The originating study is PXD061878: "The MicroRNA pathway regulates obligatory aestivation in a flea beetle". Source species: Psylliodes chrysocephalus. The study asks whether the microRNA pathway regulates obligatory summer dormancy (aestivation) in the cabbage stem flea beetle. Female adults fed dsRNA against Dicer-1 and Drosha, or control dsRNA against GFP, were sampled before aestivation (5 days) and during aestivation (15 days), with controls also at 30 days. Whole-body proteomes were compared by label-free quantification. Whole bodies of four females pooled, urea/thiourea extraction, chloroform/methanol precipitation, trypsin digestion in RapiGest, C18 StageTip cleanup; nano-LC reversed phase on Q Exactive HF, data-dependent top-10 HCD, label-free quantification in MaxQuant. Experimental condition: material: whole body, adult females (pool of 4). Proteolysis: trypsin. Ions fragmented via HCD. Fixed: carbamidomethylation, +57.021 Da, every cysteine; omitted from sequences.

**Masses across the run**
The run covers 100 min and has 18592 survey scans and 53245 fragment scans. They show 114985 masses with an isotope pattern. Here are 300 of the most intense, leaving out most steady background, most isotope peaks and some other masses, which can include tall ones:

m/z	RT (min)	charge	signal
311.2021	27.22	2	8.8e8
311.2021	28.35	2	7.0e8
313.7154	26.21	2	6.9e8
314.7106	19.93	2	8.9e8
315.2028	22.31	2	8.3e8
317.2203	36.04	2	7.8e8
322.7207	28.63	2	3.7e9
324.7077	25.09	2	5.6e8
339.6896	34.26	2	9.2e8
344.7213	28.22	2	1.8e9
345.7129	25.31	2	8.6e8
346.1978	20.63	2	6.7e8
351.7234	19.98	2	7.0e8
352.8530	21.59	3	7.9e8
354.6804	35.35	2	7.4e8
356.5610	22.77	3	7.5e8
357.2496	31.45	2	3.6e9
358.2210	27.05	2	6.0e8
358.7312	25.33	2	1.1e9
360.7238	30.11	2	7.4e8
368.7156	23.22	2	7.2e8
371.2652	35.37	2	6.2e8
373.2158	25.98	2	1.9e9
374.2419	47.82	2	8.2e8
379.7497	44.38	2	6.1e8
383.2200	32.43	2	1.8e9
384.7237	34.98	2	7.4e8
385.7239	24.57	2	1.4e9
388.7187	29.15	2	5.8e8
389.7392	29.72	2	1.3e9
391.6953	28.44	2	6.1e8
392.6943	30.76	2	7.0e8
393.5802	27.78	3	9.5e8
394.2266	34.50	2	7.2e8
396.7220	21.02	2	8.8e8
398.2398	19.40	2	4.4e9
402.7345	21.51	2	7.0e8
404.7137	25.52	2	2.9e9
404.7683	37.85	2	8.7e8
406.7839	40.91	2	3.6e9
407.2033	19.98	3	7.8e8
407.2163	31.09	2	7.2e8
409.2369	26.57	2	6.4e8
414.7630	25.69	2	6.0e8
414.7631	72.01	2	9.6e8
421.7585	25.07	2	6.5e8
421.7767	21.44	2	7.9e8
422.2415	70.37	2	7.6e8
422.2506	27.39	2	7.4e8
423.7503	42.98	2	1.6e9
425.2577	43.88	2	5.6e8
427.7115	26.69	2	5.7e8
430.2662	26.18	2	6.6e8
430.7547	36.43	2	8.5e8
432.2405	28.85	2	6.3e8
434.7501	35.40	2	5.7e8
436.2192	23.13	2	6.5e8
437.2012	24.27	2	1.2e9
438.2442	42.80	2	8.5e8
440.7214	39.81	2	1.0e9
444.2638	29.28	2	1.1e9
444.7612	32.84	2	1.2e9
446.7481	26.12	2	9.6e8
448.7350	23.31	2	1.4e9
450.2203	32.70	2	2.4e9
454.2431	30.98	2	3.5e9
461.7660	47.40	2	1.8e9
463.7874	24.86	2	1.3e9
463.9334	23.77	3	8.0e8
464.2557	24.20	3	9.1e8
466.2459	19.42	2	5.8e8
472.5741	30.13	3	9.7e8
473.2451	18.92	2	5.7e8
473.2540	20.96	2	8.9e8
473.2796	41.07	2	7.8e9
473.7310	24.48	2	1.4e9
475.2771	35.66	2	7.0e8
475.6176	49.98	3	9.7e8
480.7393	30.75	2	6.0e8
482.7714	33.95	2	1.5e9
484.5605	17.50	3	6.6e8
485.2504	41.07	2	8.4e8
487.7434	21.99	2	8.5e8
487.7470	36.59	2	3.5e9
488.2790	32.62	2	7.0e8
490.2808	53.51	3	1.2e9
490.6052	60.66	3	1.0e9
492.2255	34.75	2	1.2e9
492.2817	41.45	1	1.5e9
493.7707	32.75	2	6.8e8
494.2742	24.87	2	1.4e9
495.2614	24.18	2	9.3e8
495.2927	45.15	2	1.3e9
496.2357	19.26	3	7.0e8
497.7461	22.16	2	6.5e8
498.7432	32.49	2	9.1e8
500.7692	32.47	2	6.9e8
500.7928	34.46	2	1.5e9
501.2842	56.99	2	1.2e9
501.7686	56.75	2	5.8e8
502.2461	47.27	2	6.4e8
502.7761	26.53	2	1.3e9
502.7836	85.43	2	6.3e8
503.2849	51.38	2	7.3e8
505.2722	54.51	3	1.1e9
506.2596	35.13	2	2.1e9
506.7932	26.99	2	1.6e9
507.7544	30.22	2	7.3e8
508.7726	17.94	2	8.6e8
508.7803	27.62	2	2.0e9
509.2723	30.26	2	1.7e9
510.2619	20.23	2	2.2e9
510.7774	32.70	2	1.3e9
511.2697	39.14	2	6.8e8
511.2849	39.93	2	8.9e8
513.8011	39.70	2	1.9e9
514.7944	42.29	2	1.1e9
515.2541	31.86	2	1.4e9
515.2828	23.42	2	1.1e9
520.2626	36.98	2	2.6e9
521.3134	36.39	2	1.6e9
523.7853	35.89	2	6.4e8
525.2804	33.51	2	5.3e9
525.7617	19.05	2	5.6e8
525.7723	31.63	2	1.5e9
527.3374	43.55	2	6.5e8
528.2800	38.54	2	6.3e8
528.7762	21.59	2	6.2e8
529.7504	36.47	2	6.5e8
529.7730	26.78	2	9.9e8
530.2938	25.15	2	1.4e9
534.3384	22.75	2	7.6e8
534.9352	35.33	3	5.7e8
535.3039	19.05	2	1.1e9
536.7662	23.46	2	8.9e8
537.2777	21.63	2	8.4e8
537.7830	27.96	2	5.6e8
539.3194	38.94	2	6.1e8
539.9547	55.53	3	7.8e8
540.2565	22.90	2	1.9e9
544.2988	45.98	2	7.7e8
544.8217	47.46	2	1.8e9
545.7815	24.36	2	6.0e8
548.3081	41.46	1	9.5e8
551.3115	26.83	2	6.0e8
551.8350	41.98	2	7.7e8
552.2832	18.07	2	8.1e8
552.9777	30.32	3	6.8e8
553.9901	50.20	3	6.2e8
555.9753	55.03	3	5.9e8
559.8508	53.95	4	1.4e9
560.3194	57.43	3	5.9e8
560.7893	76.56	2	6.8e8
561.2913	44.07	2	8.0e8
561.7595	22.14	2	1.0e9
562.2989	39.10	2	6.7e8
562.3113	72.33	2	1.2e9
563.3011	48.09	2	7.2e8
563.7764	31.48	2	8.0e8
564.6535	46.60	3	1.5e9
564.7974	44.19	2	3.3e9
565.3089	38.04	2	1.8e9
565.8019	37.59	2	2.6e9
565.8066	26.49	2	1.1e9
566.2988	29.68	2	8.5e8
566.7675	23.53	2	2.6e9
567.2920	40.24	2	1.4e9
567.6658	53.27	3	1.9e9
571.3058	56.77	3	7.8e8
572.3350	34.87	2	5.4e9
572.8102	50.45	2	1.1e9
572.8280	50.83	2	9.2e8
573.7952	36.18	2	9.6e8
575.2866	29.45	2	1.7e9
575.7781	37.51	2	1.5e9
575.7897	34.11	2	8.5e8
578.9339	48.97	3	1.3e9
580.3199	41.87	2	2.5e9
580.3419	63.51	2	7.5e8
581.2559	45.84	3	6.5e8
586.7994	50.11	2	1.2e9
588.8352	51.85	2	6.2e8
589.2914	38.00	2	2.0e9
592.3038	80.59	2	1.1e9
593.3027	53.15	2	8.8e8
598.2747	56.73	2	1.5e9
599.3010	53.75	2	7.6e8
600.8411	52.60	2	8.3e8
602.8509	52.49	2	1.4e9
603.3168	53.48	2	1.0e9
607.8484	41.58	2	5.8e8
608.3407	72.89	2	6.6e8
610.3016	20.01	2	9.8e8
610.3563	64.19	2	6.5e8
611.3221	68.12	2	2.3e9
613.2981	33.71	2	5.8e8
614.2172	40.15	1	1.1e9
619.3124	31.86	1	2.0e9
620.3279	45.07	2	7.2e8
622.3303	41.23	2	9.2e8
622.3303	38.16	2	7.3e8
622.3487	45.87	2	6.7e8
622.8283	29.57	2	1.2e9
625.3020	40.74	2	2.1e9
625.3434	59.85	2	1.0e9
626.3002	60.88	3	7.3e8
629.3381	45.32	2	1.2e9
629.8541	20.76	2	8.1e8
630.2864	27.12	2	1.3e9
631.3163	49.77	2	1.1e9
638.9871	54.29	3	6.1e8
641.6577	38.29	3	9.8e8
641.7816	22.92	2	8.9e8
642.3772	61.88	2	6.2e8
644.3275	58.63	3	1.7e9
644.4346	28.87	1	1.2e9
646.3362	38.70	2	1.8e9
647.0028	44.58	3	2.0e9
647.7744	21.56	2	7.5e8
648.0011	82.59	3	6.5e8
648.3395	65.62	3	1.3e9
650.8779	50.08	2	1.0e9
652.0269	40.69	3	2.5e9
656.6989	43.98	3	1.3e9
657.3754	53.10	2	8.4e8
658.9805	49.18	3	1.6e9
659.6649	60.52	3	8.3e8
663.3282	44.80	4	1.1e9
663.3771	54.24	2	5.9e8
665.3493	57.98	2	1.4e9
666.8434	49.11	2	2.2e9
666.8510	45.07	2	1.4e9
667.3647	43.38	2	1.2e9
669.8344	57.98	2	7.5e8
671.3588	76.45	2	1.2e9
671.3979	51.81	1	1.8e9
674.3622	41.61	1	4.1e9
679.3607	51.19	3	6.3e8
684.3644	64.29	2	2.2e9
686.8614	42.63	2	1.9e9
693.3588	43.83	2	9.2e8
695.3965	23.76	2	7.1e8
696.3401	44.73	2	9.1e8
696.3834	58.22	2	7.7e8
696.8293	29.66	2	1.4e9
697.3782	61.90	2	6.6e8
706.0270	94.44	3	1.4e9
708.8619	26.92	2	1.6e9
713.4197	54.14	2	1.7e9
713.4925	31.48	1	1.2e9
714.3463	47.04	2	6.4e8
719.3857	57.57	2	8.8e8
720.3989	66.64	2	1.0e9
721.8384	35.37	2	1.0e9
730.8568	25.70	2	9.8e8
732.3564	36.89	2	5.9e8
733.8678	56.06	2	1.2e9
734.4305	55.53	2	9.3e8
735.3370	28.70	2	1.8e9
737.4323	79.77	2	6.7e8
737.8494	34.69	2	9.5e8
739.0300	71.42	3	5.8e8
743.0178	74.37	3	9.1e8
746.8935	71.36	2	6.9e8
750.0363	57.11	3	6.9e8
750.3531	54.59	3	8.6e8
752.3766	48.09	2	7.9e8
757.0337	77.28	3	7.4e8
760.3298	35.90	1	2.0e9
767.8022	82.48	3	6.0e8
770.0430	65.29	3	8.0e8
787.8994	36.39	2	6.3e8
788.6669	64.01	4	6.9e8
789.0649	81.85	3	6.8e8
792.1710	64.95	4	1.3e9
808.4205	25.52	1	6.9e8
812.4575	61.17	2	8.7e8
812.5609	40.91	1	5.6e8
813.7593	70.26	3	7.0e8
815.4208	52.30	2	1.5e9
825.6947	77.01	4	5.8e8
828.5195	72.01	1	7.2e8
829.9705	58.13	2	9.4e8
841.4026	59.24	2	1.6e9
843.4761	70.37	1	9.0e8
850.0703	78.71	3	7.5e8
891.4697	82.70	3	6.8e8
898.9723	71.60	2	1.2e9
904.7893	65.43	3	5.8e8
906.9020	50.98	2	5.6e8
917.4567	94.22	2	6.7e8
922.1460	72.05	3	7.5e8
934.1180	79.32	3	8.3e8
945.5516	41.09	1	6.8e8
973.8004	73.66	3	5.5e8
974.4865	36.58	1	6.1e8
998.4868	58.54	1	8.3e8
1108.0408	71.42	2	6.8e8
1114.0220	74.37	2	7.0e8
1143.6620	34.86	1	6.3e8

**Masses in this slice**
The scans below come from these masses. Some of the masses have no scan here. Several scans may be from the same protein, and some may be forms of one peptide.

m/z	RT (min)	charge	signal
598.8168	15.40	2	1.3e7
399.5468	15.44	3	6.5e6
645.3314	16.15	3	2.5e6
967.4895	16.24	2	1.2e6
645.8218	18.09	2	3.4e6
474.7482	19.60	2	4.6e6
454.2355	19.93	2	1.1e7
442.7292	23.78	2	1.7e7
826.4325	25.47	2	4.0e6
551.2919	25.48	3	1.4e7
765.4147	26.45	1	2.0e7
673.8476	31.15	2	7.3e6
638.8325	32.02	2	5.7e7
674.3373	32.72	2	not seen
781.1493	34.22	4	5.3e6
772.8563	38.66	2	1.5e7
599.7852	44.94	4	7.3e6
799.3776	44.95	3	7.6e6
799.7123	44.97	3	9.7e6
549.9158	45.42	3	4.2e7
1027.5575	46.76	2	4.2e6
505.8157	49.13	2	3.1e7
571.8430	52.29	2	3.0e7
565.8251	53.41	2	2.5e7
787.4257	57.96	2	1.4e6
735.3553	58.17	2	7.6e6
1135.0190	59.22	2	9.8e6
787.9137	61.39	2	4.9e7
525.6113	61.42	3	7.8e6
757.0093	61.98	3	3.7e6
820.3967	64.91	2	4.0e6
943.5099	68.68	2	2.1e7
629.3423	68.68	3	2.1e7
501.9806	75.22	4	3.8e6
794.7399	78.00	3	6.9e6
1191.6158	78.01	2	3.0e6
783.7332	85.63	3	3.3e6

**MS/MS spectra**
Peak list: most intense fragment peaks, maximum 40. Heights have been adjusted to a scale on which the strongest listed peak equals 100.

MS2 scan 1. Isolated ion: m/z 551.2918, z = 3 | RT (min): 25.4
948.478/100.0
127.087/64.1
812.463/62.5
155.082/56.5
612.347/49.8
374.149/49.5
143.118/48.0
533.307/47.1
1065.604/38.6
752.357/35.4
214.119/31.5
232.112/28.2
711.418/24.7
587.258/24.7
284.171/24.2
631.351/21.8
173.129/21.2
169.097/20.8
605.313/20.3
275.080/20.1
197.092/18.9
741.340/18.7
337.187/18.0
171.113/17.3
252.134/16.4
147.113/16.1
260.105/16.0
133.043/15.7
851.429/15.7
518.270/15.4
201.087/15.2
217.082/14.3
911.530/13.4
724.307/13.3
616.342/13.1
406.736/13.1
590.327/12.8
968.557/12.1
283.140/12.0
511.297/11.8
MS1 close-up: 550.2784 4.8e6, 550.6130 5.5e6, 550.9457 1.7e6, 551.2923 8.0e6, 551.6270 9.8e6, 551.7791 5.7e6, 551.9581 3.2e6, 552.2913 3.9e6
Ion assignments:
y1+: 147.113
y2+: 284.171
y4+: 511.297
y5+: 612.347
y6+: 711.418
y7+: 812.463
y7++: 406.736
y8+: 911.530
y9+: 968.557
y10+: 1065.604
y10++: 533.307
y11++: 590.327
y14+++: 518.270
b2+: 214.119
b3+: 374.149
b5+: 587.258
b7+: 741.340
y12-NH3++: 631.351
b2-NH3+: 197.092
b7-NH3+: 724.307
internal-PG-CO: 127.087
internal-PG: 155.082
internal-CV-CO: 232.112
internal-CV: 260.105
internal-NC: 275.080
C(cam) immonium: 133.043
Candidates, best first:
1. VNCVNPGVTVTNLHK (high, 99%)

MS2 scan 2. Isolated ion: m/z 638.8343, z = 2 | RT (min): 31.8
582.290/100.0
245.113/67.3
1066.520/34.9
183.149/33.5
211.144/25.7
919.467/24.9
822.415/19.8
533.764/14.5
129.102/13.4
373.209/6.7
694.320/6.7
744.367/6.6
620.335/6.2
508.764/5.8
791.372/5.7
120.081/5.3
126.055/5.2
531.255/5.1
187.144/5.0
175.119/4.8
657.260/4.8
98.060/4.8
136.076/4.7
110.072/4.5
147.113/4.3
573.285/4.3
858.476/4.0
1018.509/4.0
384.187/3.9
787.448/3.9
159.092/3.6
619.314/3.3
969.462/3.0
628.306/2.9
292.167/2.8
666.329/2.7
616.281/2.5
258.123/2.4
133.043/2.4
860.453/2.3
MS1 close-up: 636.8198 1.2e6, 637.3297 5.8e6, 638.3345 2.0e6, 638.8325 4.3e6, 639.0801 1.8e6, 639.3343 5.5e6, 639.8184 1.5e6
Ion assignments:
y2+: 245.113
y3+: 373.209
y8+: 969.462
y9+: 1066.520
y9++: 533.764
y10++: 582.290
b2+: 211.144
y10-H2O++: 573.285
a2+: 183.149
internal-YK: 292.167
internal-PGTQ: 384.187
internal-PGTQF: 531.255
internal-PPGTQF: 628.306
internal-PGTQFY: 694.320
F immonium: 120.081
Y immonium: 136.076
Candidates, best first:
1. IPPGTQFYKPE (high, 99%)

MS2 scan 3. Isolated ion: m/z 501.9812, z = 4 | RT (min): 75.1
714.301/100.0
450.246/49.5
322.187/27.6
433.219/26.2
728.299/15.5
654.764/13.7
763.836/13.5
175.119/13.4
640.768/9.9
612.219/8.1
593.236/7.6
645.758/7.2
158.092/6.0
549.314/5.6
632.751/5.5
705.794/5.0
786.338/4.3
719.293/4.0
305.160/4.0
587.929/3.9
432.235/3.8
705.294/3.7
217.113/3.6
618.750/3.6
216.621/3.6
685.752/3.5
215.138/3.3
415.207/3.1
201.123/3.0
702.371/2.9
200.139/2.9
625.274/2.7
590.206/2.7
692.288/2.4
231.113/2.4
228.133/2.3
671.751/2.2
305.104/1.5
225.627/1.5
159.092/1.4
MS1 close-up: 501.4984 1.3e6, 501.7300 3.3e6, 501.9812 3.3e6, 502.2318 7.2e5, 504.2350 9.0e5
Ion assignments: nothing assigned
Candidates, best first: no reliable match

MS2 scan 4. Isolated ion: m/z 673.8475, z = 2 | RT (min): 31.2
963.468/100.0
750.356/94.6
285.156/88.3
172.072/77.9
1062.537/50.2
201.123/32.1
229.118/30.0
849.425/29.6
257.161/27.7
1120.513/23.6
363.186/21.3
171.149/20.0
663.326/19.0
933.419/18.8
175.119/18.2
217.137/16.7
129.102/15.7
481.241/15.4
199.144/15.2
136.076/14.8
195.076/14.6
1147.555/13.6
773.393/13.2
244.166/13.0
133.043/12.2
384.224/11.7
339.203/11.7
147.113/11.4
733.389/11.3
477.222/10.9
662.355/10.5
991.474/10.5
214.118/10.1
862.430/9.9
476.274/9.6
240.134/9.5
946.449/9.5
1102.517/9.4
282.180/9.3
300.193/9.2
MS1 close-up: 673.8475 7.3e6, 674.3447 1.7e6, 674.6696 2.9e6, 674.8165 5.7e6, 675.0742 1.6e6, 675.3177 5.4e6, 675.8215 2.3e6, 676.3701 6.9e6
Ion assignments:
y1+: 175.119
y4+: 477.222
y6+: 663.326
y7+: 750.356
y8+: 849.425
y9+: 963.468
y10+: 1062.537
b2+: 172.072
b3+: 285.156
b4+: 384.224
y9-NH3+: 946.449
b5-NH3+: 481.241
a3+: 257.161
internal-VN: 214.118
Candidates, best first:
1. GNIVNVSSVNGMR (high, 99%)

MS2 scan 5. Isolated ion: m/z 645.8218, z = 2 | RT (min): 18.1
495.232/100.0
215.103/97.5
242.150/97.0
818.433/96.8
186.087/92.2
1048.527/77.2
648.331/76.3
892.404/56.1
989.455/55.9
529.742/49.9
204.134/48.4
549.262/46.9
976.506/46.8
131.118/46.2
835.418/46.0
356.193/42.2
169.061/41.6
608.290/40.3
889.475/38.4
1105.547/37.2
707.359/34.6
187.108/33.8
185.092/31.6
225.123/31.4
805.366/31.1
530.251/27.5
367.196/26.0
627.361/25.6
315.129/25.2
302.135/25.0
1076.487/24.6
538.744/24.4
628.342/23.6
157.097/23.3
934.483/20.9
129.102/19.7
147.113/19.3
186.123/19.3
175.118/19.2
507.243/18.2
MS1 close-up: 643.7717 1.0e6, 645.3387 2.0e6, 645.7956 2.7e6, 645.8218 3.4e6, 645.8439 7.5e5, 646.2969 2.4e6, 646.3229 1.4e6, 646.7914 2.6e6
Ion assignments:
y1+: 175.118
y5+: 549.262
y6+: 648.331
y8+: 818.433
y9+: 889.475
y10+: 976.506
y11+: 1105.547
b2+: 186.087
b3+: 315.129
b2-NH3+: 169.061
internal-AGI: 242.150
Candidates, best first:
1. GQESAGIVTSEGR (fairly high, 90%)
Likely interfering peptide: VDSPSSSTYYGK, 2+, precursor 645.80. Ions: y1+ 147.113, y2+ 204.134, b2+ 215.103, b3+ 302.135, y3+ 367.196, y8+ 892.404, y9+ 989.455, y10+ 1076.487

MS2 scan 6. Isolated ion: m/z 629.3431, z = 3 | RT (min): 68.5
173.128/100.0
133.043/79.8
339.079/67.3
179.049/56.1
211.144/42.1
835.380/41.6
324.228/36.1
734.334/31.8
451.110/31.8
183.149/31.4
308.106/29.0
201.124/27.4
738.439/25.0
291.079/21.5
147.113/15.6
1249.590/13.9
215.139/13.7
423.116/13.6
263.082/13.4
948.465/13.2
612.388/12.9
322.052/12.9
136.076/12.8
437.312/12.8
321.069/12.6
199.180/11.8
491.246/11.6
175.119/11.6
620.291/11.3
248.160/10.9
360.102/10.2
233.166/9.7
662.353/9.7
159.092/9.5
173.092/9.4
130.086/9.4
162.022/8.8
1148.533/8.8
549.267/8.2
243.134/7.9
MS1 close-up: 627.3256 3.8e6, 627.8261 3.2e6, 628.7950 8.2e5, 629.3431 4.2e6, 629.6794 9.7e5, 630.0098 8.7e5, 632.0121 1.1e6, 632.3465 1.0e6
Ion assignments:
y1+: 147.113
y2+: 248.160
y4+: 491.246
y5+: 620.291
y6+: 734.334
y7+: 835.380
y8+: 948.465
y11+: 1249.590
b2+: 201.124
y1-NH3+: 130.086
a2+: 173.128
internal-IPL: 324.228
internal-IPLL: 437.312
Candidates, best first:
1. SIPLLLTAELTNENETK (high, 99%)

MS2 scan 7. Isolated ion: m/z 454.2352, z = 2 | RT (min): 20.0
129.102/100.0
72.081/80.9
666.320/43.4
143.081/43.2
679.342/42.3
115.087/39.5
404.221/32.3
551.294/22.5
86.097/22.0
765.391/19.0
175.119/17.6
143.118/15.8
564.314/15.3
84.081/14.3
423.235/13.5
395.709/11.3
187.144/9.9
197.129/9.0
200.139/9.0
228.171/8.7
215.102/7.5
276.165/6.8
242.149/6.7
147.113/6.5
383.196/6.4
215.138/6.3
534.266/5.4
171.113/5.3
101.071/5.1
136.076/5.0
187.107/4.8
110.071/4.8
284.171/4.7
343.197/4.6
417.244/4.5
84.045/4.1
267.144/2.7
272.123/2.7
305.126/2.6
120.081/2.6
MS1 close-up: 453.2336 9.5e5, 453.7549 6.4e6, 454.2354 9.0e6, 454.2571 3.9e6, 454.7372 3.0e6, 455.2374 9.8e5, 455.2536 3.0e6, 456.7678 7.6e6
Ion assignments:
y1+: 175.119
y2+: 276.165
y3+: 423.235
y4+: 551.294
y5+: 666.320
y6+: 765.391
y6++: 383.196
b2+: 143.081
b3+: 242.149
y4-NH3+: 534.266
y4-H2O++: 267.144
a2+: 115.087
internal-AV-CO: 143.118
internal-AV: 171.113
internal-VD-CO: 187.107
internal-VD: 215.102
V immonium: 72.081
Q-NH3 immonium: 84.045
Q immonium: 101.071
F immonium: 120.081
Candidates, best first:
1. AAVDQFTR (high, 99%)
Likely interfering peptide: VKDFLER, 2+, precursor 453.76. Ions: b2+ 228.171, b3+ 343.197, y3+ 417.244, y4+ 564.314, y5+ 679.342

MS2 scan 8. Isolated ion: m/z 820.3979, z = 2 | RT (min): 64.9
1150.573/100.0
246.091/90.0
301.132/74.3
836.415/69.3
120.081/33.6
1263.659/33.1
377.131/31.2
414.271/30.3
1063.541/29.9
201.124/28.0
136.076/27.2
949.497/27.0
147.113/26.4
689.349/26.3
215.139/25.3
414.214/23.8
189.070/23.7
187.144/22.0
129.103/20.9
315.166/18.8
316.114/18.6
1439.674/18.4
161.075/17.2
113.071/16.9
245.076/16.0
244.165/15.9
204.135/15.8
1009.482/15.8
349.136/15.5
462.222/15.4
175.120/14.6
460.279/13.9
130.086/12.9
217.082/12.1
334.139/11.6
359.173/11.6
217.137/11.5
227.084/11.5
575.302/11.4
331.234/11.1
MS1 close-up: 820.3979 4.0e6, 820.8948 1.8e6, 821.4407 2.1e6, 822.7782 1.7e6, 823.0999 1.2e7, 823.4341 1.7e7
Ion assignments:
y1+: 147.113
y3+: 331.234
y4+: 460.279
y5+: 575.302
y6+: 689.349
y7+: 836.415
y8+: 949.497
y9+: 1063.541
y10+: 1150.573
y11+: 1263.659
b2+: 189.070
b3+: 246.091
b4+: 377.131
y1-H2O+: 129.103
y1-NH3+: 130.086
a2+: 161.075
a4+: 349.136
internal-IS: 201.124
internal-DE-CO: 217.082
internal-DE: 245.076
internal-ISN: 315.166
internal-DEA: 316.114
F immonium: 120.081
Candidates, best first:
1. GMGMISNIFNDEAIK (high, 99%)

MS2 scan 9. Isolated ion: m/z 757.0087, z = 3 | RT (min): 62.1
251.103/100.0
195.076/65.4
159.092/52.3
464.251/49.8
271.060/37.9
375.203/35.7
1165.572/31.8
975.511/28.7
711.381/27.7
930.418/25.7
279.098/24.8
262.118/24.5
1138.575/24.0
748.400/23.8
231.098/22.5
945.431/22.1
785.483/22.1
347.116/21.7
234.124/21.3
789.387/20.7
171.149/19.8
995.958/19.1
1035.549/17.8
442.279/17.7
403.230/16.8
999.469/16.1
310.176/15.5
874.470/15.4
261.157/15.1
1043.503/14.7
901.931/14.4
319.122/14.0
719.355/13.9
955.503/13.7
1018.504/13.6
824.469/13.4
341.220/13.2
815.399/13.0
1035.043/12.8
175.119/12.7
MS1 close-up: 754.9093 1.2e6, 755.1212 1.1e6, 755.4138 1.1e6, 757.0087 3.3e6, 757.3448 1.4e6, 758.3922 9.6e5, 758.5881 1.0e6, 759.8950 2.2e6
Ion assignments:
y2+: 310.176
y4+: 464.251
y7+: 815.399
y8+: 930.418
y9+: 1043.503
y15++: 901.931
y16++: 945.431
y17++: 995.958
b2+: 279.098
a2+: 251.103
Candidates, best first:
1. DYTSFFEQHALN[Deamidated]STYPGYK (fairly high, 90%)

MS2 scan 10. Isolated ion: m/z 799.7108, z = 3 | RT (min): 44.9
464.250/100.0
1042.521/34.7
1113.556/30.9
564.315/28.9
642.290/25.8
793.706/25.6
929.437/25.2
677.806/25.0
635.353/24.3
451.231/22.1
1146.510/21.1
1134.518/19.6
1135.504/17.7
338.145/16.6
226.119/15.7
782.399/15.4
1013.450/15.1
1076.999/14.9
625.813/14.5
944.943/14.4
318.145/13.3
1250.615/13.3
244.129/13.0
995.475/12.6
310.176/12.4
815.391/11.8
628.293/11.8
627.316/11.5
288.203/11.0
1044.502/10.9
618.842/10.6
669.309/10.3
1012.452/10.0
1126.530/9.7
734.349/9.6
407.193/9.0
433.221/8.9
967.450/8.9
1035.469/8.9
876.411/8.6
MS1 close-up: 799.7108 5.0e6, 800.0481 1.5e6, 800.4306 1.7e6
Ion assignments:
y2+: 310.176
y4+: 464.250
y5+: 627.316
y7+: 815.391
y8+: 929.437
y9+: 1042.521
y10+: 1113.556
y11+: 1250.615
y11++: 625.813
y16++: 944.943
y17++: 995.475
y18++: 1076.999
y19++: 1134.518
b2+: 244.129
b3+: 407.193
b9+: 1146.510
b10++: 642.290
b11++: 677.806
b12++: 734.349
b2-H2O+: 226.119
b15-H2O++: 876.411
b18-NH3++: 1035.469
prec-NH3+++: 793.706
internal-YPG: 318.145
Candidates, best first:
1. KDYTSFFEQHALNSTYPGYK via the M+1 peak (high, 99%)

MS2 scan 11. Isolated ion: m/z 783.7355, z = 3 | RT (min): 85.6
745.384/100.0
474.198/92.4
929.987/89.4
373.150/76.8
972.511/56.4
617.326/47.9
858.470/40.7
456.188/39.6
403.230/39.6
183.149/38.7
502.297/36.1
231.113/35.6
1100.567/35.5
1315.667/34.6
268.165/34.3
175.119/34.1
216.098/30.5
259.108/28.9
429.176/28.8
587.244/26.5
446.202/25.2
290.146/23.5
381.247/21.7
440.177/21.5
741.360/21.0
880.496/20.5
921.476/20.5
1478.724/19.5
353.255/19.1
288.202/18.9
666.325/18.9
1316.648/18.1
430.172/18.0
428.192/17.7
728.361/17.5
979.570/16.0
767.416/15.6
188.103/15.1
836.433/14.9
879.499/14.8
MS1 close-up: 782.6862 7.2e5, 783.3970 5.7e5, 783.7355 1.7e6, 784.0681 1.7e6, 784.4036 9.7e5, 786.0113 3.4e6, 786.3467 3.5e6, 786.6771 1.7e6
Ion assignments:
y1+: 175.119
y2+: 290.146
y3+: 403.230
y4+: 502.297
y5+: 617.326
y6+: 745.384
y7+: 858.470
y8+: 972.511
y9+: 1100.567
y11+: 1315.667
y12+: 1478.724
y16++: 929.987
y6-NH3+: 728.361
y16-NH3++: 921.476
b2-NH3+: 259.108
b3-NH3+: 373.150
b4-NH3+: 474.198
b7-NH3+: 741.360
internal-NT-CO: 188.103
internal-NT: 216.098
internal-PIG: 268.165
internal-PIGL: 381.247
Candidates, best first:
1. QFNTPIGLYSQQNIQDVLDR (high, 99%)

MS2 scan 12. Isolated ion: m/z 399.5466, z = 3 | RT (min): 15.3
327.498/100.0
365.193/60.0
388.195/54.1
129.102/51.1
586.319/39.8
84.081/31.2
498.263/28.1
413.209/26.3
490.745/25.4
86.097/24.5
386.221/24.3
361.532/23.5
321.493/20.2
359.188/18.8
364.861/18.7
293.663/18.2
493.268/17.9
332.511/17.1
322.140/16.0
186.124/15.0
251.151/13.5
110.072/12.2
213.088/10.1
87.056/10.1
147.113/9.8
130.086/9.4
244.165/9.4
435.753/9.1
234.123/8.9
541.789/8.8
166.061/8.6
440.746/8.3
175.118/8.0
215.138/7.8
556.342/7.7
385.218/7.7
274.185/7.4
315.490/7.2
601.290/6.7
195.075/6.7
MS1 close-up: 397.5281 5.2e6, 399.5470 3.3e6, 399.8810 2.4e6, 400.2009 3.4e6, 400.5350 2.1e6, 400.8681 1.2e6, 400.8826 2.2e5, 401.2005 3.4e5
Ion assignments:
y1+: 147.113
y5+: 586.319
y5++: 293.663
y7++: 386.221
y8++: 435.753
y9++: 493.268
y10+++: 361.532
y1-H2O+: 129.102
y1-NH3+: 130.086
b2-NH3+: 195.075
a1+: 87.056
K-NH3 immonium: 84.081
L/I immonium: 86.097
Candidates, best first:
1. NPDVGKPDNLK (high, 99%)

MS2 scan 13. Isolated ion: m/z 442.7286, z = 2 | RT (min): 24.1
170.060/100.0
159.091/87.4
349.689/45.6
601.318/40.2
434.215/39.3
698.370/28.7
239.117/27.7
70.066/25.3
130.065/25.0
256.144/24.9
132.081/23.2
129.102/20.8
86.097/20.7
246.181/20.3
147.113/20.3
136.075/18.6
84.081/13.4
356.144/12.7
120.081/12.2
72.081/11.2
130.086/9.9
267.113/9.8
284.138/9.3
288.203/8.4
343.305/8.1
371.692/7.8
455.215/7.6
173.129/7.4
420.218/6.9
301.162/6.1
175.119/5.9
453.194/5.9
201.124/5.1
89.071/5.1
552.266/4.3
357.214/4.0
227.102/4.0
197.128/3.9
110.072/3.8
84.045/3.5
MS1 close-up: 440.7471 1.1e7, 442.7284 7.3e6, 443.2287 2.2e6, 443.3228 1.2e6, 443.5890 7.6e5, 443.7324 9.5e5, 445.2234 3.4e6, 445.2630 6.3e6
Ion assignments:
y1+: 147.113
y2+: 246.181
y5+: 601.318
y5++: 301.162
y6+: 698.370
y6++: 349.689
b2+: 284.138
y1-H2O+: 129.102
y1-NH3+: 130.086
y3-H2O+: 357.214
a2+: 256.144
prec-NH3++: 434.215
internal-PE: 227.102
internal-PEE: 356.144
internal-PPEE: 453.194
internal-PEEV: 455.215
internal-PPEEV: 552.266
P immonium: 70.066
V immonium: 72.081
E-H2O immonium: 84.045
K-NH3 immonium: 84.081
W immonium: 159.091
Candidates, best first:
1. WPPEEVK (high, 98%)

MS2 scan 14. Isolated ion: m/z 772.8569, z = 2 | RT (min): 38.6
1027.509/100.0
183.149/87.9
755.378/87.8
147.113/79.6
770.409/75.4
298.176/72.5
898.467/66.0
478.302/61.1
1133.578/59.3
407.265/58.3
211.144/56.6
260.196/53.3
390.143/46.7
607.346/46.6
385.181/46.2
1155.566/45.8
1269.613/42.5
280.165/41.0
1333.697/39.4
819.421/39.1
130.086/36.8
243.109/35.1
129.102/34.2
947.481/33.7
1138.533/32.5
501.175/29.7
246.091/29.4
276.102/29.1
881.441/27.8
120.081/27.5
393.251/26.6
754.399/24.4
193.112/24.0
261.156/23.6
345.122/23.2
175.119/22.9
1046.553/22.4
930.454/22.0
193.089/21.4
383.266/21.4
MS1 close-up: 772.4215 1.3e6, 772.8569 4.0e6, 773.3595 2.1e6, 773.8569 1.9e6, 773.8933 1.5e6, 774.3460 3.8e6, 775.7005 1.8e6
Ion assignments:
y1+: 147.113
y2+: 260.196
y3+: 407.265
y4+: 478.302
y5+: 607.346
y6+: 770.409
y7+: 898.467
y8+: 1027.509
y9+: 1155.566
y10+: 1269.613
b3+: 276.102
b4+: 390.143
y1-H2O+: 129.102
y1-NH3+: 130.086
y7-NH3+: 881.441
y9-NH3+: 1138.533
b5-NH3+: 501.175
internal-NQ: 243.109
internal-MN: 246.091
F immonium: 120.081
Candidates, best first:
1. SGMNQEQYEAFIK (high, 99%)

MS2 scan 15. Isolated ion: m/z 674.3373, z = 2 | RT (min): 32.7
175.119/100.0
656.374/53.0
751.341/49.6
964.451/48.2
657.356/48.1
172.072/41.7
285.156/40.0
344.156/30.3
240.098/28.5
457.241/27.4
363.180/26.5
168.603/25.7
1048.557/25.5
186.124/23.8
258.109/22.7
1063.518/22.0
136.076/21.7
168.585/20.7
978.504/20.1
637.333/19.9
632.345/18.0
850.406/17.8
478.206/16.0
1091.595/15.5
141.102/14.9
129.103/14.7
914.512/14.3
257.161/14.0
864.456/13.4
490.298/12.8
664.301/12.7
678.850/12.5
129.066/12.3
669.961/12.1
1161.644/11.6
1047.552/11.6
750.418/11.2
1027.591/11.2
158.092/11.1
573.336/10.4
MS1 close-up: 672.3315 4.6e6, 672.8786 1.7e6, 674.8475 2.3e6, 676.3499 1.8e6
Compared with scan 4, the neutral mass is about 0.98 Da heavier. The peaks in common include scan 4's b2+, b3+ and y1+. Shifted by that mass: that scan's y4+ to 478.206, y7+ to 751.341, y8+ to 850.406, y9+ to 964.451, y10+ to 1063.518.
Ion assignments:
y1+: 175.119
y3+: 363.180
y4+: 478.206
y7+: 751.341
y8+: 850.406
y9+: 964.451
y10+: 1063.518
b2+: 172.072
b3+: 285.156
y1-NH3+: 158.092
a3+: 257.161
Candidates, best first:
1. GNIVNVSSVN[Deamidated]GMR (high, 99%)

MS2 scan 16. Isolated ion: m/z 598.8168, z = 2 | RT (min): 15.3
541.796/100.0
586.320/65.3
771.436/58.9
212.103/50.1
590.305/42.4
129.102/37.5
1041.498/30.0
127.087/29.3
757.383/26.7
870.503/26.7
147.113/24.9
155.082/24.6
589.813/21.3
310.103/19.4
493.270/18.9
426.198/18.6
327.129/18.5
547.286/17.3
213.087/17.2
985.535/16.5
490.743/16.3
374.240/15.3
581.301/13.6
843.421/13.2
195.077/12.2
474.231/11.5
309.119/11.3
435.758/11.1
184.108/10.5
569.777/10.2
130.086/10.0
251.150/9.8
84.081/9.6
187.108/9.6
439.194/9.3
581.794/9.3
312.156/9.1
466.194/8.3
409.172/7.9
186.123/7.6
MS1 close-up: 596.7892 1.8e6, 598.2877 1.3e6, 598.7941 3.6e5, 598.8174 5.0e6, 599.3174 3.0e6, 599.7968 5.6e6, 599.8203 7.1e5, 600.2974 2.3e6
Same neutral mass as scan 12, in a different charge state and at about the same time. The peaks in common include scan 12's y1+, y5+, y8++ and y9++.
Ion assignments:
y1+: 147.113
y3+: 374.240
y5+: 586.320
y7+: 771.436
y8+: 870.503
y8++: 435.758
y9+: 985.535
y9++: 493.270
y10++: 541.796
b2+: 212.103
b3+: 327.129
b4+: 426.198
y1-H2O+: 129.102
y1-NH3+: 130.086
b2-NH3+: 195.077
b3-H2O+: 309.119
b3-NH3+: 310.103
b4-NH3+: 409.172
b5-NH3+: 466.194
a2+: 184.108
prec-H2O++: 589.813
prec-NH3++: 590.305
internal-GK: 186.123
internal-PD: 213.087
internal-PDV: 312.156
K-NH3 immonium: 84.081
Candidates, best first:
1. NPDVGKPDNLK (high, 99%)

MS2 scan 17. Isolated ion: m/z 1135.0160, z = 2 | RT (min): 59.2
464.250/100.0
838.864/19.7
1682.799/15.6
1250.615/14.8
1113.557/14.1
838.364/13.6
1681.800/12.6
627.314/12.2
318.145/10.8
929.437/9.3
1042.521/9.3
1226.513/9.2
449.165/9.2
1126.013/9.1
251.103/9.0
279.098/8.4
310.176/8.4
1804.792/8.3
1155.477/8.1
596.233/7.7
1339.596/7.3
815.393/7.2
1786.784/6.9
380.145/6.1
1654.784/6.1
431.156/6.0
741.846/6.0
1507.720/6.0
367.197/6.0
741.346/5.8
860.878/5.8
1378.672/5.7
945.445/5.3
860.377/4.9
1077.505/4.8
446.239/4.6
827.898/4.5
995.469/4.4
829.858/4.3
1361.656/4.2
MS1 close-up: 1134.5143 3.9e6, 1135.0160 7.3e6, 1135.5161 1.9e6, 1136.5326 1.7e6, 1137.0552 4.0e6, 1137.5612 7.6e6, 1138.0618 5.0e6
Ion assignments:
y2+: 310.176
y3+: 367.197
y4+: 464.250
y5+: 627.314
y7+: 815.393
y8+: 929.437
y9+: 1042.521
y10+: 1113.557
y11+: 1250.615
y12+: 1378.672
y13+: 1507.720
y14+: 1654.784
y14++: 827.898
y17++: 995.469
b2+: 279.098
b3+: 380.145
b9+: 1155.477
b10+: 1226.513
b11+: 1339.596
b15+: 1804.792
y4-H2O+: 446.239
y12-NH3+: 1361.656
b4-H2O+: 449.165
b5-H2O+: 596.233
b15-H2O+: 1786.784
a2+: 251.103
prec-NH3++: 1126.013
internal-YPG: 318.145
Candidates, best first:
1. DYTSFFEQHALNSTYPGYK via the M+1 peak (high, 99%)

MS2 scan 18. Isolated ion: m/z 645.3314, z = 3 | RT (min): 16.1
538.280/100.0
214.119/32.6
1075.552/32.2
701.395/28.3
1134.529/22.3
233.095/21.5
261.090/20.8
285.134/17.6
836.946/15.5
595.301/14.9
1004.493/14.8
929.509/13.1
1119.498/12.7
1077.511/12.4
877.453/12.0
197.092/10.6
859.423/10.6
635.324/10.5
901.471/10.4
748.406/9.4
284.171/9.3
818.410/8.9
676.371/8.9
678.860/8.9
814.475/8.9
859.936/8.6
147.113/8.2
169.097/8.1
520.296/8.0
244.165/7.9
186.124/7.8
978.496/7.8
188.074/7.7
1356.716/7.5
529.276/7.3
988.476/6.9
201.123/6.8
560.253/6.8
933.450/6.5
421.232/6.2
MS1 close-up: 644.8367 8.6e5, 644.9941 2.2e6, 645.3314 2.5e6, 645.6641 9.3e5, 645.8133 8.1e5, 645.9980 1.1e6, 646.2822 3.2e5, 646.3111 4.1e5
Ion assignments:
y1+: 147.113
y2+: 244.165
y7+: 701.395
y8+: 814.475
y9+: 929.509
y14+: 1356.716
y14++: 678.860
y17++: 836.946
y18++: 901.471
b2+: 261.090
b11+: 1119.498
b11++: 560.253
a2+: 233.095
Candidates, best first:
1. MESTKPGSSVDIGANSKPK via the M+1 peak (fairly high, 90%)
Likely interfering peptide: VNPTELDVHHK, 2+, precursor 644.84. Ions: b2+ 214.119, y2+ 284.171, y3+ 421.232, y4+ 520.296, y5+ 635.324, y6+ 748.406, y7+ 877.453, y8+ 978.496, y9+ 1075.552

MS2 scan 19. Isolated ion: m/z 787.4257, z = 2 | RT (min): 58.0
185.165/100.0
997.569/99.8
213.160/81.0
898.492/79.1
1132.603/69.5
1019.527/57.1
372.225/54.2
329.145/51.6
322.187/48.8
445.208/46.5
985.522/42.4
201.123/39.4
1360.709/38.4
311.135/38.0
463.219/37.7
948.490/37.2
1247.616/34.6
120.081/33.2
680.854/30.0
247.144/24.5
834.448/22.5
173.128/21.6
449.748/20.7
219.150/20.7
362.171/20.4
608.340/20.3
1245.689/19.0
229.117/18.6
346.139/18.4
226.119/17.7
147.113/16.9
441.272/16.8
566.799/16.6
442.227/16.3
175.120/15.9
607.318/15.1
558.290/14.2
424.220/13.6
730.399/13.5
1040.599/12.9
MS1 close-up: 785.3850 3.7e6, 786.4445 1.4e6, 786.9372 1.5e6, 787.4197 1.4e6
Ion assignments:
y1+: 175.120
y2+: 322.187
y5+: 607.318
y8+: 834.448
y9+: 948.490
y10+: 1019.527
y11+: 1132.603
y12+: 1245.689
b3+: 329.145
b4+: 442.227
y11-NH3++: 558.290
b3-H2O+: 311.135
b4-H2O+: 424.220
b6-H2O+: 608.340
F immonium: 120.081
Candidates, best first:
1. EAQILANGAVGIDFR (fairly high, 90%)

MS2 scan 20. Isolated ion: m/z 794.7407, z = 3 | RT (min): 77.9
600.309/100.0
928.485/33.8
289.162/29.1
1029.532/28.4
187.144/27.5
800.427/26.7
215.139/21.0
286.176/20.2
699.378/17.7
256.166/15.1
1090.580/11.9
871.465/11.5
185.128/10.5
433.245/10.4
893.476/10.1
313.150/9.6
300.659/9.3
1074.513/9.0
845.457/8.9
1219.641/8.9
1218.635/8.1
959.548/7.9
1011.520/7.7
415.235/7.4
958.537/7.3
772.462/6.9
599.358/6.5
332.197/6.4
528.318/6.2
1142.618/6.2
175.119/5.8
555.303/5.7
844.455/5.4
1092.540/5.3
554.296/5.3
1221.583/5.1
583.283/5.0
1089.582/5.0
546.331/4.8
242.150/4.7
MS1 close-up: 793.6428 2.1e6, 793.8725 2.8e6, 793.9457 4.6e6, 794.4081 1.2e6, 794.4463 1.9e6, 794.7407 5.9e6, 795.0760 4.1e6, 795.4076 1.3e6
Ion assignments:
y1+: 175.119
y3+: 289.162
y6+: 600.309
y6++: 300.659
y7+: 699.378
y8+: 800.427
y9+: 871.465
y10+: 928.485
y11+: 1029.532
y12+: 1142.618
b2+: 215.139
b3+: 286.176
b4+: 433.245
b5+: 546.331
y6-NH3+: 583.283
y11-H2O+: 1011.520
b4-H2O+: 415.235
b5-H2O+: 528.318
b6-H2O+: 599.358
b11-H2O+: 1074.513
b12-H2O+: 1221.583
a2+: 187.144
internal-IA: 185.128
internal-IAF: 332.197
Candidates, best first:
1. TIAFLASDDASFITGATVPVDGGR via the M+1 peak (high, 99%)

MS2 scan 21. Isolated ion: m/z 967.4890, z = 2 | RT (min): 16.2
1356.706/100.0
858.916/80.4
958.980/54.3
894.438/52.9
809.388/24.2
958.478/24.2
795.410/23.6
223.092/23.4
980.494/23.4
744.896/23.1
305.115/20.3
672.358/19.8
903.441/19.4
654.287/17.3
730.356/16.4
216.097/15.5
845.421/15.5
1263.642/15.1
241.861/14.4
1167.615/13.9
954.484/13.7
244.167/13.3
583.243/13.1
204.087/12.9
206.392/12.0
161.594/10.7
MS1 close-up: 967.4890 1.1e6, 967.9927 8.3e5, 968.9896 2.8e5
Ion assignments:
y6+: 672.358
y9+: 954.484
y11+: 1167.615
y14++: 744.896
y15++: 795.410
b2+: 216.097
b5+: 583.243
b6+: 654.287
b9+: 980.494
b15++: 809.388
b16++: 858.916
b17++: 894.438
prec-H2O++: 958.478
prec-NH3++: 958.980
Candidates, best first:
1. SQETHALGRPGQPEEVAK (high, 99%)

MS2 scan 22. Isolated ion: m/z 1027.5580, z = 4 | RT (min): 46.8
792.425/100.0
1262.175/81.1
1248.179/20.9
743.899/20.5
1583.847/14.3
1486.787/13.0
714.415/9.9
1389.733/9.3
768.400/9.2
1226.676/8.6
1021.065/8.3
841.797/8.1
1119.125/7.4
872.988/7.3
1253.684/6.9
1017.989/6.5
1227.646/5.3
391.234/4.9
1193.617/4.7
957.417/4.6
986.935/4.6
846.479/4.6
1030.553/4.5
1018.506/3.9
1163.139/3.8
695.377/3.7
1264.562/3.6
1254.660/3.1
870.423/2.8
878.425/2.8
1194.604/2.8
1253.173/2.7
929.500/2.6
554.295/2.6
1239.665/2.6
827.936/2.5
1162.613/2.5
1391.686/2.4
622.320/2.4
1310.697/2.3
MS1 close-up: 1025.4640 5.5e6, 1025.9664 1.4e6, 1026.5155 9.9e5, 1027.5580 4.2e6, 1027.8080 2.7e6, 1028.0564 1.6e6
Ion assignments:
y7+: 714.415
y9+: 929.500
y10+: 1030.553
y11+: 1193.617
y13+: 1389.733
y13++: 695.377
y14+: 1486.787
y14++: 743.899
y15+: 1583.847
y15++: 792.425
y16++: 827.936
b7+: 768.400
b16++: 872.988
b19++: 1021.065
b21++: 1119.125
b23++: 1226.676
b24++: 1262.175
b24+++: 841.797
b25++: 1310.697
b24-H2O++: 1253.173
b24-NH3++: 1253.684
internal-PPPV: 391.234
internal-PPPVY: 554.295
Candidates, best first:
1. QASRPVEPPPTTITLRPQAPVSQAPPPVYTSQPATANLK via the M+1 peak (fairly high, 90%)

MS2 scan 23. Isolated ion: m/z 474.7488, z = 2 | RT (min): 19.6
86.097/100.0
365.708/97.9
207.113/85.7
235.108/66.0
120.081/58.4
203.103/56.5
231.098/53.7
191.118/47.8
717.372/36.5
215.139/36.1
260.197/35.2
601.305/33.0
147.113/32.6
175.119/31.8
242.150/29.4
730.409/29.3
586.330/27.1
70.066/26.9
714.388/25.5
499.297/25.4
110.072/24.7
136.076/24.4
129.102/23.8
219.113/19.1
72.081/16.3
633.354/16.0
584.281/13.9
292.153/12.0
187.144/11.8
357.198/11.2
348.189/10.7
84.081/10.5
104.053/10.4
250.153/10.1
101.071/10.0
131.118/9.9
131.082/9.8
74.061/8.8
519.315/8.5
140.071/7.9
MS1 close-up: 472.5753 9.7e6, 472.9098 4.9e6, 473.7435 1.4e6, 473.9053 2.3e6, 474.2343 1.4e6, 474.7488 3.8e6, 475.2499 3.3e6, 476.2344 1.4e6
Ion assignments:
y1+: 175.119
y5+: 601.305
y6+: 714.388
b2+: 235.108
b3+: 348.189
y5-NH3+: 584.281
y5-H2O++: 292.153
a2+: 207.113
P immonium: 70.066
L/I immonium: 86.097
Q immonium: 101.071
F immonium: 120.081
Candidates, best first:
1. SFIQPSNR (fairly high, 90%)

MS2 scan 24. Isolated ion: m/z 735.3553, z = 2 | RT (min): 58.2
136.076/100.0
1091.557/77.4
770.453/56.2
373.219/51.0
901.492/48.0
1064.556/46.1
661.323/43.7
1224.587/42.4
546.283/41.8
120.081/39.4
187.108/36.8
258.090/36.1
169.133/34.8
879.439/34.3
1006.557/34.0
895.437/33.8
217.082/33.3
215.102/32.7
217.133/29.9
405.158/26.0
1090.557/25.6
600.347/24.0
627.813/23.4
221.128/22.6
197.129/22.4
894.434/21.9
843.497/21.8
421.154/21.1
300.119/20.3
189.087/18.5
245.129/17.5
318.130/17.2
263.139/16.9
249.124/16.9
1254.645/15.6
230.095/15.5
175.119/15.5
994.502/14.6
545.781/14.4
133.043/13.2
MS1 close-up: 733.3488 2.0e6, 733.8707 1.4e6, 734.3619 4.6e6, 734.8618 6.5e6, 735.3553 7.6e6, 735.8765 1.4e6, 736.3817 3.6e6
Ion assignments:
y1+: 175.119
y3+: 373.219
y5+: 600.347
y7+: 770.453
y8+: 901.492
y9+: 1064.556
y10+: 1224.587
y11++: 661.323
b2+: 245.129
b3+: 405.158
a2+: 217.133
internal-PC-CO: 230.095
internal-PC: 258.090
internal-PCY: 421.154
F immonium: 120.081
C(cam) immonium: 133.043
Y immonium: 136.076
Candidates, best first:
1. FPCYMGINIPTR via the M+1 peak (high, 99%)

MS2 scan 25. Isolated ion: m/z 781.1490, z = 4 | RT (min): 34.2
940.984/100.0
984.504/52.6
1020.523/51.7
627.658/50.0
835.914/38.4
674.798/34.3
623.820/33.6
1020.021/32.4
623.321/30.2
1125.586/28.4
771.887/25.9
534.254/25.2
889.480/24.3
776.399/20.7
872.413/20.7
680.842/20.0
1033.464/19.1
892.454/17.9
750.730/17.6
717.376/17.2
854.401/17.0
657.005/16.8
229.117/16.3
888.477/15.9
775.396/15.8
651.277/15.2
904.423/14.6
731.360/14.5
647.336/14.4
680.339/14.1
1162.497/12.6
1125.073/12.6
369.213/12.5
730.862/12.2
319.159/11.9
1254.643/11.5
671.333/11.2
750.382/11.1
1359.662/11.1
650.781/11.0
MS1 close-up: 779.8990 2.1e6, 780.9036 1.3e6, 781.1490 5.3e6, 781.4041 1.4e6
Ion assignments:
y11+: 1254.643
y15++: 835.914
y16++: 892.454
y17++: 940.984
y17+++: 627.658
y18++: 984.504
y19++: 1020.021
y19+++: 680.339
y21++: 1125.073
y21+++: 750.382
b2+: 229.117
b9+: 872.413
b9-H2O+: 854.401
prec-H2O++++: 776.399
internal-SPLA: 369.213
y19++ 13C: 1020.523
Candidates, best first:
1. LDVSQGGQSPLASPLSNQSPHAYRPTTPSK via the M+1 peak (fairly high, 90%)

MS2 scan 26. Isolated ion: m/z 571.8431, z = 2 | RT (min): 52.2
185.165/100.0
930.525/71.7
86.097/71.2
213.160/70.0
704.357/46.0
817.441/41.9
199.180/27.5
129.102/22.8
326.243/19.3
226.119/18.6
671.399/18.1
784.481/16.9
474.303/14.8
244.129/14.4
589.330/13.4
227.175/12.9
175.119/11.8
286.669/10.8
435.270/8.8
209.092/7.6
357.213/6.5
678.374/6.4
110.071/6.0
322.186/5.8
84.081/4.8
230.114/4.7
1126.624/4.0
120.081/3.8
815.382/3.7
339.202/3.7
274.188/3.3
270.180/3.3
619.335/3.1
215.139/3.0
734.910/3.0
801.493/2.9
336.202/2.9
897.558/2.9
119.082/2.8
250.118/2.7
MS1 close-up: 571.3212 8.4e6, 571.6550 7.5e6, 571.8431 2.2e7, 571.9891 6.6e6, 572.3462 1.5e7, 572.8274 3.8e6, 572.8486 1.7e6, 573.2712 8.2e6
Ion assignments:
y1+: 175.119
y2+: 274.188
y4+: 474.303
y5+: 589.330
y6+: 704.357
y7+: 817.441
y8+: 930.525
b2+: 213.160
b3+: 326.243
a2+: 185.165
internal-IL-CO: 199.180
internal-IL: 227.175
L/I immonium: 86.097
Candidates, best first:
1. VILIDDSIVR (high, 99%)
Likely interfering peptide: DKITQDNILVHIFR, 3+, precursor 571.32. Ions: b2+ 244.129, y2+ 322.186, b3+ 357.213, y3+ 435.270, y5+ 671.399, y6+ 784.481

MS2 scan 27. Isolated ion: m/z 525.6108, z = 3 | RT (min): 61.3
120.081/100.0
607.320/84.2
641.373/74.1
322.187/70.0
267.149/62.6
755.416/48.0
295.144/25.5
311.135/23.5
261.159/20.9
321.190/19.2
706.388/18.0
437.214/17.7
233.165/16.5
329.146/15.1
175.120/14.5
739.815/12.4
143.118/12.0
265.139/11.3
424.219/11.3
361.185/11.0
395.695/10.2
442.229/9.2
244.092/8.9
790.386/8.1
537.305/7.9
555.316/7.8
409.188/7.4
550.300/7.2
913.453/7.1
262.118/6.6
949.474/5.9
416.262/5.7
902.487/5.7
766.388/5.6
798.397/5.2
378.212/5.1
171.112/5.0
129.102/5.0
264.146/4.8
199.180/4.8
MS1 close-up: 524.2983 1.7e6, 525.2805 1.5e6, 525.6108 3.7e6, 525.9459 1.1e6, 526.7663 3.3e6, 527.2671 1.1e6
Against scan 19, the neutral mass is about 0.97 Da heavier. The peaks in common include that scan's b3+, b4+, y1+, y2+ and y5+. Moved by the same mass: scan 19's y9+ to 949.474.
Ion assignments:
y1+: 175.120
y2+: 322.187
y3+: 437.214
y4+: 550.300
y5+: 607.320
y6+: 706.388
y9+: 949.474
b3+: 329.146
b4+: 442.229
b5+: 555.316
b8+: 798.397
b3-H2O+: 311.135
b4-H2O+: 424.219
b5-H2O+: 537.305
internal-AV-CO: 143.118
internal-AV: 171.112
internal-AN[Deamidated]G: 244.092
F immonium: 120.081
Candidates, best first:
1. EAQILAN[Deamidated]GAVGIDFR (fairly high, 95%)

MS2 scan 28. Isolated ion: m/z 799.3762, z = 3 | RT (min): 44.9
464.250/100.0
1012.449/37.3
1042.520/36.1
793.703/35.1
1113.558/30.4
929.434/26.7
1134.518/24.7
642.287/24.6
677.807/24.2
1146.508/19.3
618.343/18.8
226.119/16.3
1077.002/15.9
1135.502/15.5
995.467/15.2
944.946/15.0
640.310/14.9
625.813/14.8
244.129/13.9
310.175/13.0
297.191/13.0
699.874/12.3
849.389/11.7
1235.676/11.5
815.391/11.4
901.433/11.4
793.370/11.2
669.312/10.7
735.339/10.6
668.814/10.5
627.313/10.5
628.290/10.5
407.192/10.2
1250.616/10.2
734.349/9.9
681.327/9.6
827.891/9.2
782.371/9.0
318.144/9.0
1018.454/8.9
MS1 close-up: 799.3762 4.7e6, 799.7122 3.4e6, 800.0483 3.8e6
Against scan 9, this peptide measures about 127.10 Da heavier. The peaks in common include scan 9's y2+, y4+ and y7+.
Ion assignments:
y2+: 310.175
y4+: 464.250
y5+: 627.313
y7+: 815.391
y8+: 929.434
y9+: 1042.520
y10+: 1113.558
y11+: 1250.616
y11++: 625.813
y14++: 827.891
y15++: 901.433
y16++: 944.946
y17++: 995.467
y18++: 1077.002
y19++: 1134.518
b2+: 244.129
b3+: 407.192
b8+: 1018.454
b9+: 1146.508
b10++: 642.287
b11++: 677.807
b12++: 734.349
y12-NH3++: 681.327
b2-H2O+: 226.119
b13-H2O++: 782.371
prec-H2O+++: 793.370
prec-NH3+++: 793.703
internal-YPG: 318.144
Candidates, best first:
1. KDYTSFFEQHALNSTYPGYK (high, 99%)

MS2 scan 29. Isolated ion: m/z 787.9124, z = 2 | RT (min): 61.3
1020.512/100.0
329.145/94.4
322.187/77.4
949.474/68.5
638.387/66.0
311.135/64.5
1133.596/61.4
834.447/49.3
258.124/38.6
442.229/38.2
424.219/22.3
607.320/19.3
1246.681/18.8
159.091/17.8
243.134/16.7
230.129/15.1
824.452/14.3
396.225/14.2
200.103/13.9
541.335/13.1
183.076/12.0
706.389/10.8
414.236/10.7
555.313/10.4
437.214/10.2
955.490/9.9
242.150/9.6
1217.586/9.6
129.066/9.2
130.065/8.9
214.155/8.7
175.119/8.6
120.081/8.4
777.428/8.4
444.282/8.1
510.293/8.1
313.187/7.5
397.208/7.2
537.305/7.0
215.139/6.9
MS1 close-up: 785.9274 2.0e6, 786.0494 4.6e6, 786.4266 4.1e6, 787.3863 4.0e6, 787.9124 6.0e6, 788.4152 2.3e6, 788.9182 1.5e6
The same neutral mass as scan 27, in a different charge state and at about the same time. Recurring here: scan 27's b4+, b5+, y1+, y2+, y3+, y5+, y6+ and y9+.
Ion assignments:
y1+: 175.119
y2+: 322.187
y3+: 437.214
y5+: 607.320
y6+: 706.389
y7+: 777.428
y8+: 834.447
y9+: 949.474
y10+: 1020.512
y11+: 1133.596
y12+: 1246.681
b3+: 329.145
b4+: 442.229
b5+: 555.313
b2-H2O+: 183.076
b3-H2O+: 311.135
b4-H2O+: 424.219
b5-H2O+: 537.305
a4+: 414.236
internal-GA: 129.066
internal-AQ: 200.103
internal-QI-CO: 214.155
internal-QI: 242.150
internal-AQI: 313.187
F immonium: 120.081
Candidates, best first:
1. EAQILAN[Deamidated]GAVGIDFR (high, 99%)

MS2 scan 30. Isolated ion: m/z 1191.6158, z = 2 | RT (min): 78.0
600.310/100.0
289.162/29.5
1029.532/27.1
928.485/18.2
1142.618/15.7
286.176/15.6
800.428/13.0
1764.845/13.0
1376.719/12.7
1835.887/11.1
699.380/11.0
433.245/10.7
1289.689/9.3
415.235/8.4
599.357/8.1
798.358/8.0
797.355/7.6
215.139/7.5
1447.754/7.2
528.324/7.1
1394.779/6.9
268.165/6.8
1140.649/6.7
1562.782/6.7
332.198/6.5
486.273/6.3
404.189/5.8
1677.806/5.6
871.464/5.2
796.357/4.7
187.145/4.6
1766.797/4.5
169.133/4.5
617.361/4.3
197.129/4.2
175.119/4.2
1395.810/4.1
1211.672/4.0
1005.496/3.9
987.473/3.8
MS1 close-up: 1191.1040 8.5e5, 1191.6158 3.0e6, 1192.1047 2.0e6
Ion assignments:
y1+: 175.119
y3+: 289.162
y4+: 404.189
y6+: 600.310
y7+: 699.380
y8+: 800.428
y9+: 871.464
y10+: 928.485
y11+: 1029.532
y12+: 1142.618
y13+: 1289.689
y14+: 1376.719
y15+: 1447.754
y16+: 1562.782
y17+: 1677.806
y18+: 1764.845
y19+: 1835.887
b2+: 215.139
b3+: 286.176
b4+: 433.245
b6+: 617.361
b10+: 1005.496
b2-H2O+: 197.129
b3-H2O+: 268.165
b4-H2O+: 415.235
b6-H2O+: 599.357
b10-H2O+: 987.473
a2+: 187.145
internal-IAF: 332.198
Candidates, best first:
1. TIAFLASDDASFITGATVPVDGGR via the M+1 peak (fairly high, 90%)

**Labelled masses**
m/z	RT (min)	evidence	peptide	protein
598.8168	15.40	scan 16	NPDVGKPDNLK	Zasp-like motif domain-containing protein (A0A9P0GDG0)
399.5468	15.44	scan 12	NPDVGKPDNLK	Zasp-like motif domain-containing protein (A0A9P0GDG0)
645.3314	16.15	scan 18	MESTKPGSSVDIGANSKPK via the M+1 peak	-
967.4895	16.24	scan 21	SQETHALGRPGQPEEVAK	Ketoreductase domain-containing protein (A0A9P0GHW1)
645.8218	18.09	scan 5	GQESAGIVTSEGR	Amidophosphoribosyltransferase (A0A9P0G812)
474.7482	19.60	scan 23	SFIQPSNR	Amidophosphoribosyltransferase (A0A9P0G812)
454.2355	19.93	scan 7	AAVDQFTR	Ketoreductase domain-containing protein (A0A9P0GHW1)
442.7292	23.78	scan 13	WPPEEVK	Zasp-like motif domain-containing protein (A0A9P0GDG0)
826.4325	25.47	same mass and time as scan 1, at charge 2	VNCVNPGVTVTNLHK	Ketoreductase domain-containing protein (A0A9P0GHW1)
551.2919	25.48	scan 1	VNCVNPGVTVTNLHK	Ketoreductase domain-containing protein (A0A9P0GHW1)
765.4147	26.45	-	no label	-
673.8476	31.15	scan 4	GNIVNVSSVNGMR	Ketoreductase domain-containing protein (A0A9P0GHW1)
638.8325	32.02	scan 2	IPPGTQFYKPE	Zasp-like motif domain-containing protein (A0A9P0GDG0)
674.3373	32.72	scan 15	GNIVNVSSVN[Deamidated]GMR	Ketoreductase domain-containing protein (A0A9P0GHW1)
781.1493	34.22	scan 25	LDVSQGGQSPLASPLSNQSPHAYRPTTPSK via the M+1 peak	Zasp-like motif domain-containing protein (A0A9P0GDG0)
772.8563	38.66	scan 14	SGMNQEQYEAFIK	Ketoreductase domain-containing protein (A0A9P0GHW1)
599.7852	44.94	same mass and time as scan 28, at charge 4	KDYTSFFEQHALNSTYPGYK	Zasp-like motif domain-containing protein (A0A9P0GDG0)
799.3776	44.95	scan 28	KDYTSFFEQHALNSTYPGYK	Zasp-like motif domain-containing protein (A0A9P0GDG0)
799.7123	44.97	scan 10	KDYTSFFEQHALNSTYPGYK via the M+1 peak	Zasp-like motif domain-containing protein (A0A9P0GDG0)
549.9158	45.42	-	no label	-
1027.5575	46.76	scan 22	QASRPVEPPPTTITLRPQAPVSQAPPPVYTSQPATANLK via the M+1 peak	Zasp-like motif domain-containing protein (A0A9P0GDG0)
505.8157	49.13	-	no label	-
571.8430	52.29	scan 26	VILIDDSIVR	Amidophosphoribosyltransferase (A0A9P0G812)
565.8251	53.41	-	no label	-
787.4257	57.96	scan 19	EAQILANGAVGIDFR	Zasp-like motif domain-containing protein (A0A9P0GDG0)
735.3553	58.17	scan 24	FPCYMGINIPTR via the M+1 peak	Amidophosphoribosyltransferase (A0A9P0G812)
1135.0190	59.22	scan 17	DYTSFFEQHALNSTYPGYK via the M+1 peak	Zasp-like motif domain-containing protein (A0A9P0GDG0)
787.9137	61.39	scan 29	EAQILAN[Deamidated]GAVGIDFR	Zasp-like motif domain-containing protein (A0A9P0GDG0)
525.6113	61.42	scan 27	EAQILAN[Deamidated]GAVGIDFR	Zasp-like motif domain-containing protein (A0A9P0GDG0)
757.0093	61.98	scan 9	DYTSFFEQHALN[Deamidated]STYPGYK	Zasp-like motif domain-containing protein (A0A9P0GDG0)
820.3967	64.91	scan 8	GMGMISNIFNDEAIK	Amidophosphoribosyltransferase (A0A9P0G812)
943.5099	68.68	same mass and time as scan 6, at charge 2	SIPLLLTAELTNENETK	Ketoreductase domain-containing protein (A0A9P0GHW1)
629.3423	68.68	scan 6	SIPLLLTAELTNENETK	Ketoreductase domain-containing protein (A0A9P0GHW1)
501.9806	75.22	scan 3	no label	-
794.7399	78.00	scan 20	TIAFLASDDASFITGATVPVDGGR via the M+1 peak	Ketoreductase domain-containing protein (A0A9P0GHW1)
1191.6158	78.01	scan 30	TIAFLASDDASFITGATVPVDGGR via the M+1 peak	Ketoreductase domain-containing protein (A0A9P0GHW1)
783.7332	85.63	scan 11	QFNTPIGLYSQQNIQDVLDR	Zasp-like motif domain-containing protein (A0A9P0GDG0)

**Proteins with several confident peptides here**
- Scans 1, 4, 6, 7, 14, 15, 20, 21 and 30: 7 peptides of Ketoreductase domain-containing protein (PSYICH_LOCUS14871, A0A9P0GHW1). These scans cover residues 53-69, 132-144, 157-164, 177-191, 193-205 and 207-248 of its 254 residues.
- Scans 2, 9, 10, 11, 12, 13, 16, 17, 19, 22, 25, 27, 28 and 29: 9 peptides of Zasp-like motif domain-containing protein (PSYICH_LOCUS12608, A0A9P0GDG0). These scans cover residues 8-53, 197-226, 474-512, 563-569 and 595-625 of its 625 residues.
- Scans 5, 8, 23, 24 and 26: 5 peptides of Amidophosphoribosyltransferase (PSYICH_LOCUS7445, A0A9P0G812). These scans cover residues 77-89, 99-113, 391-398, 420-429 and 459-470 of its 541 residues.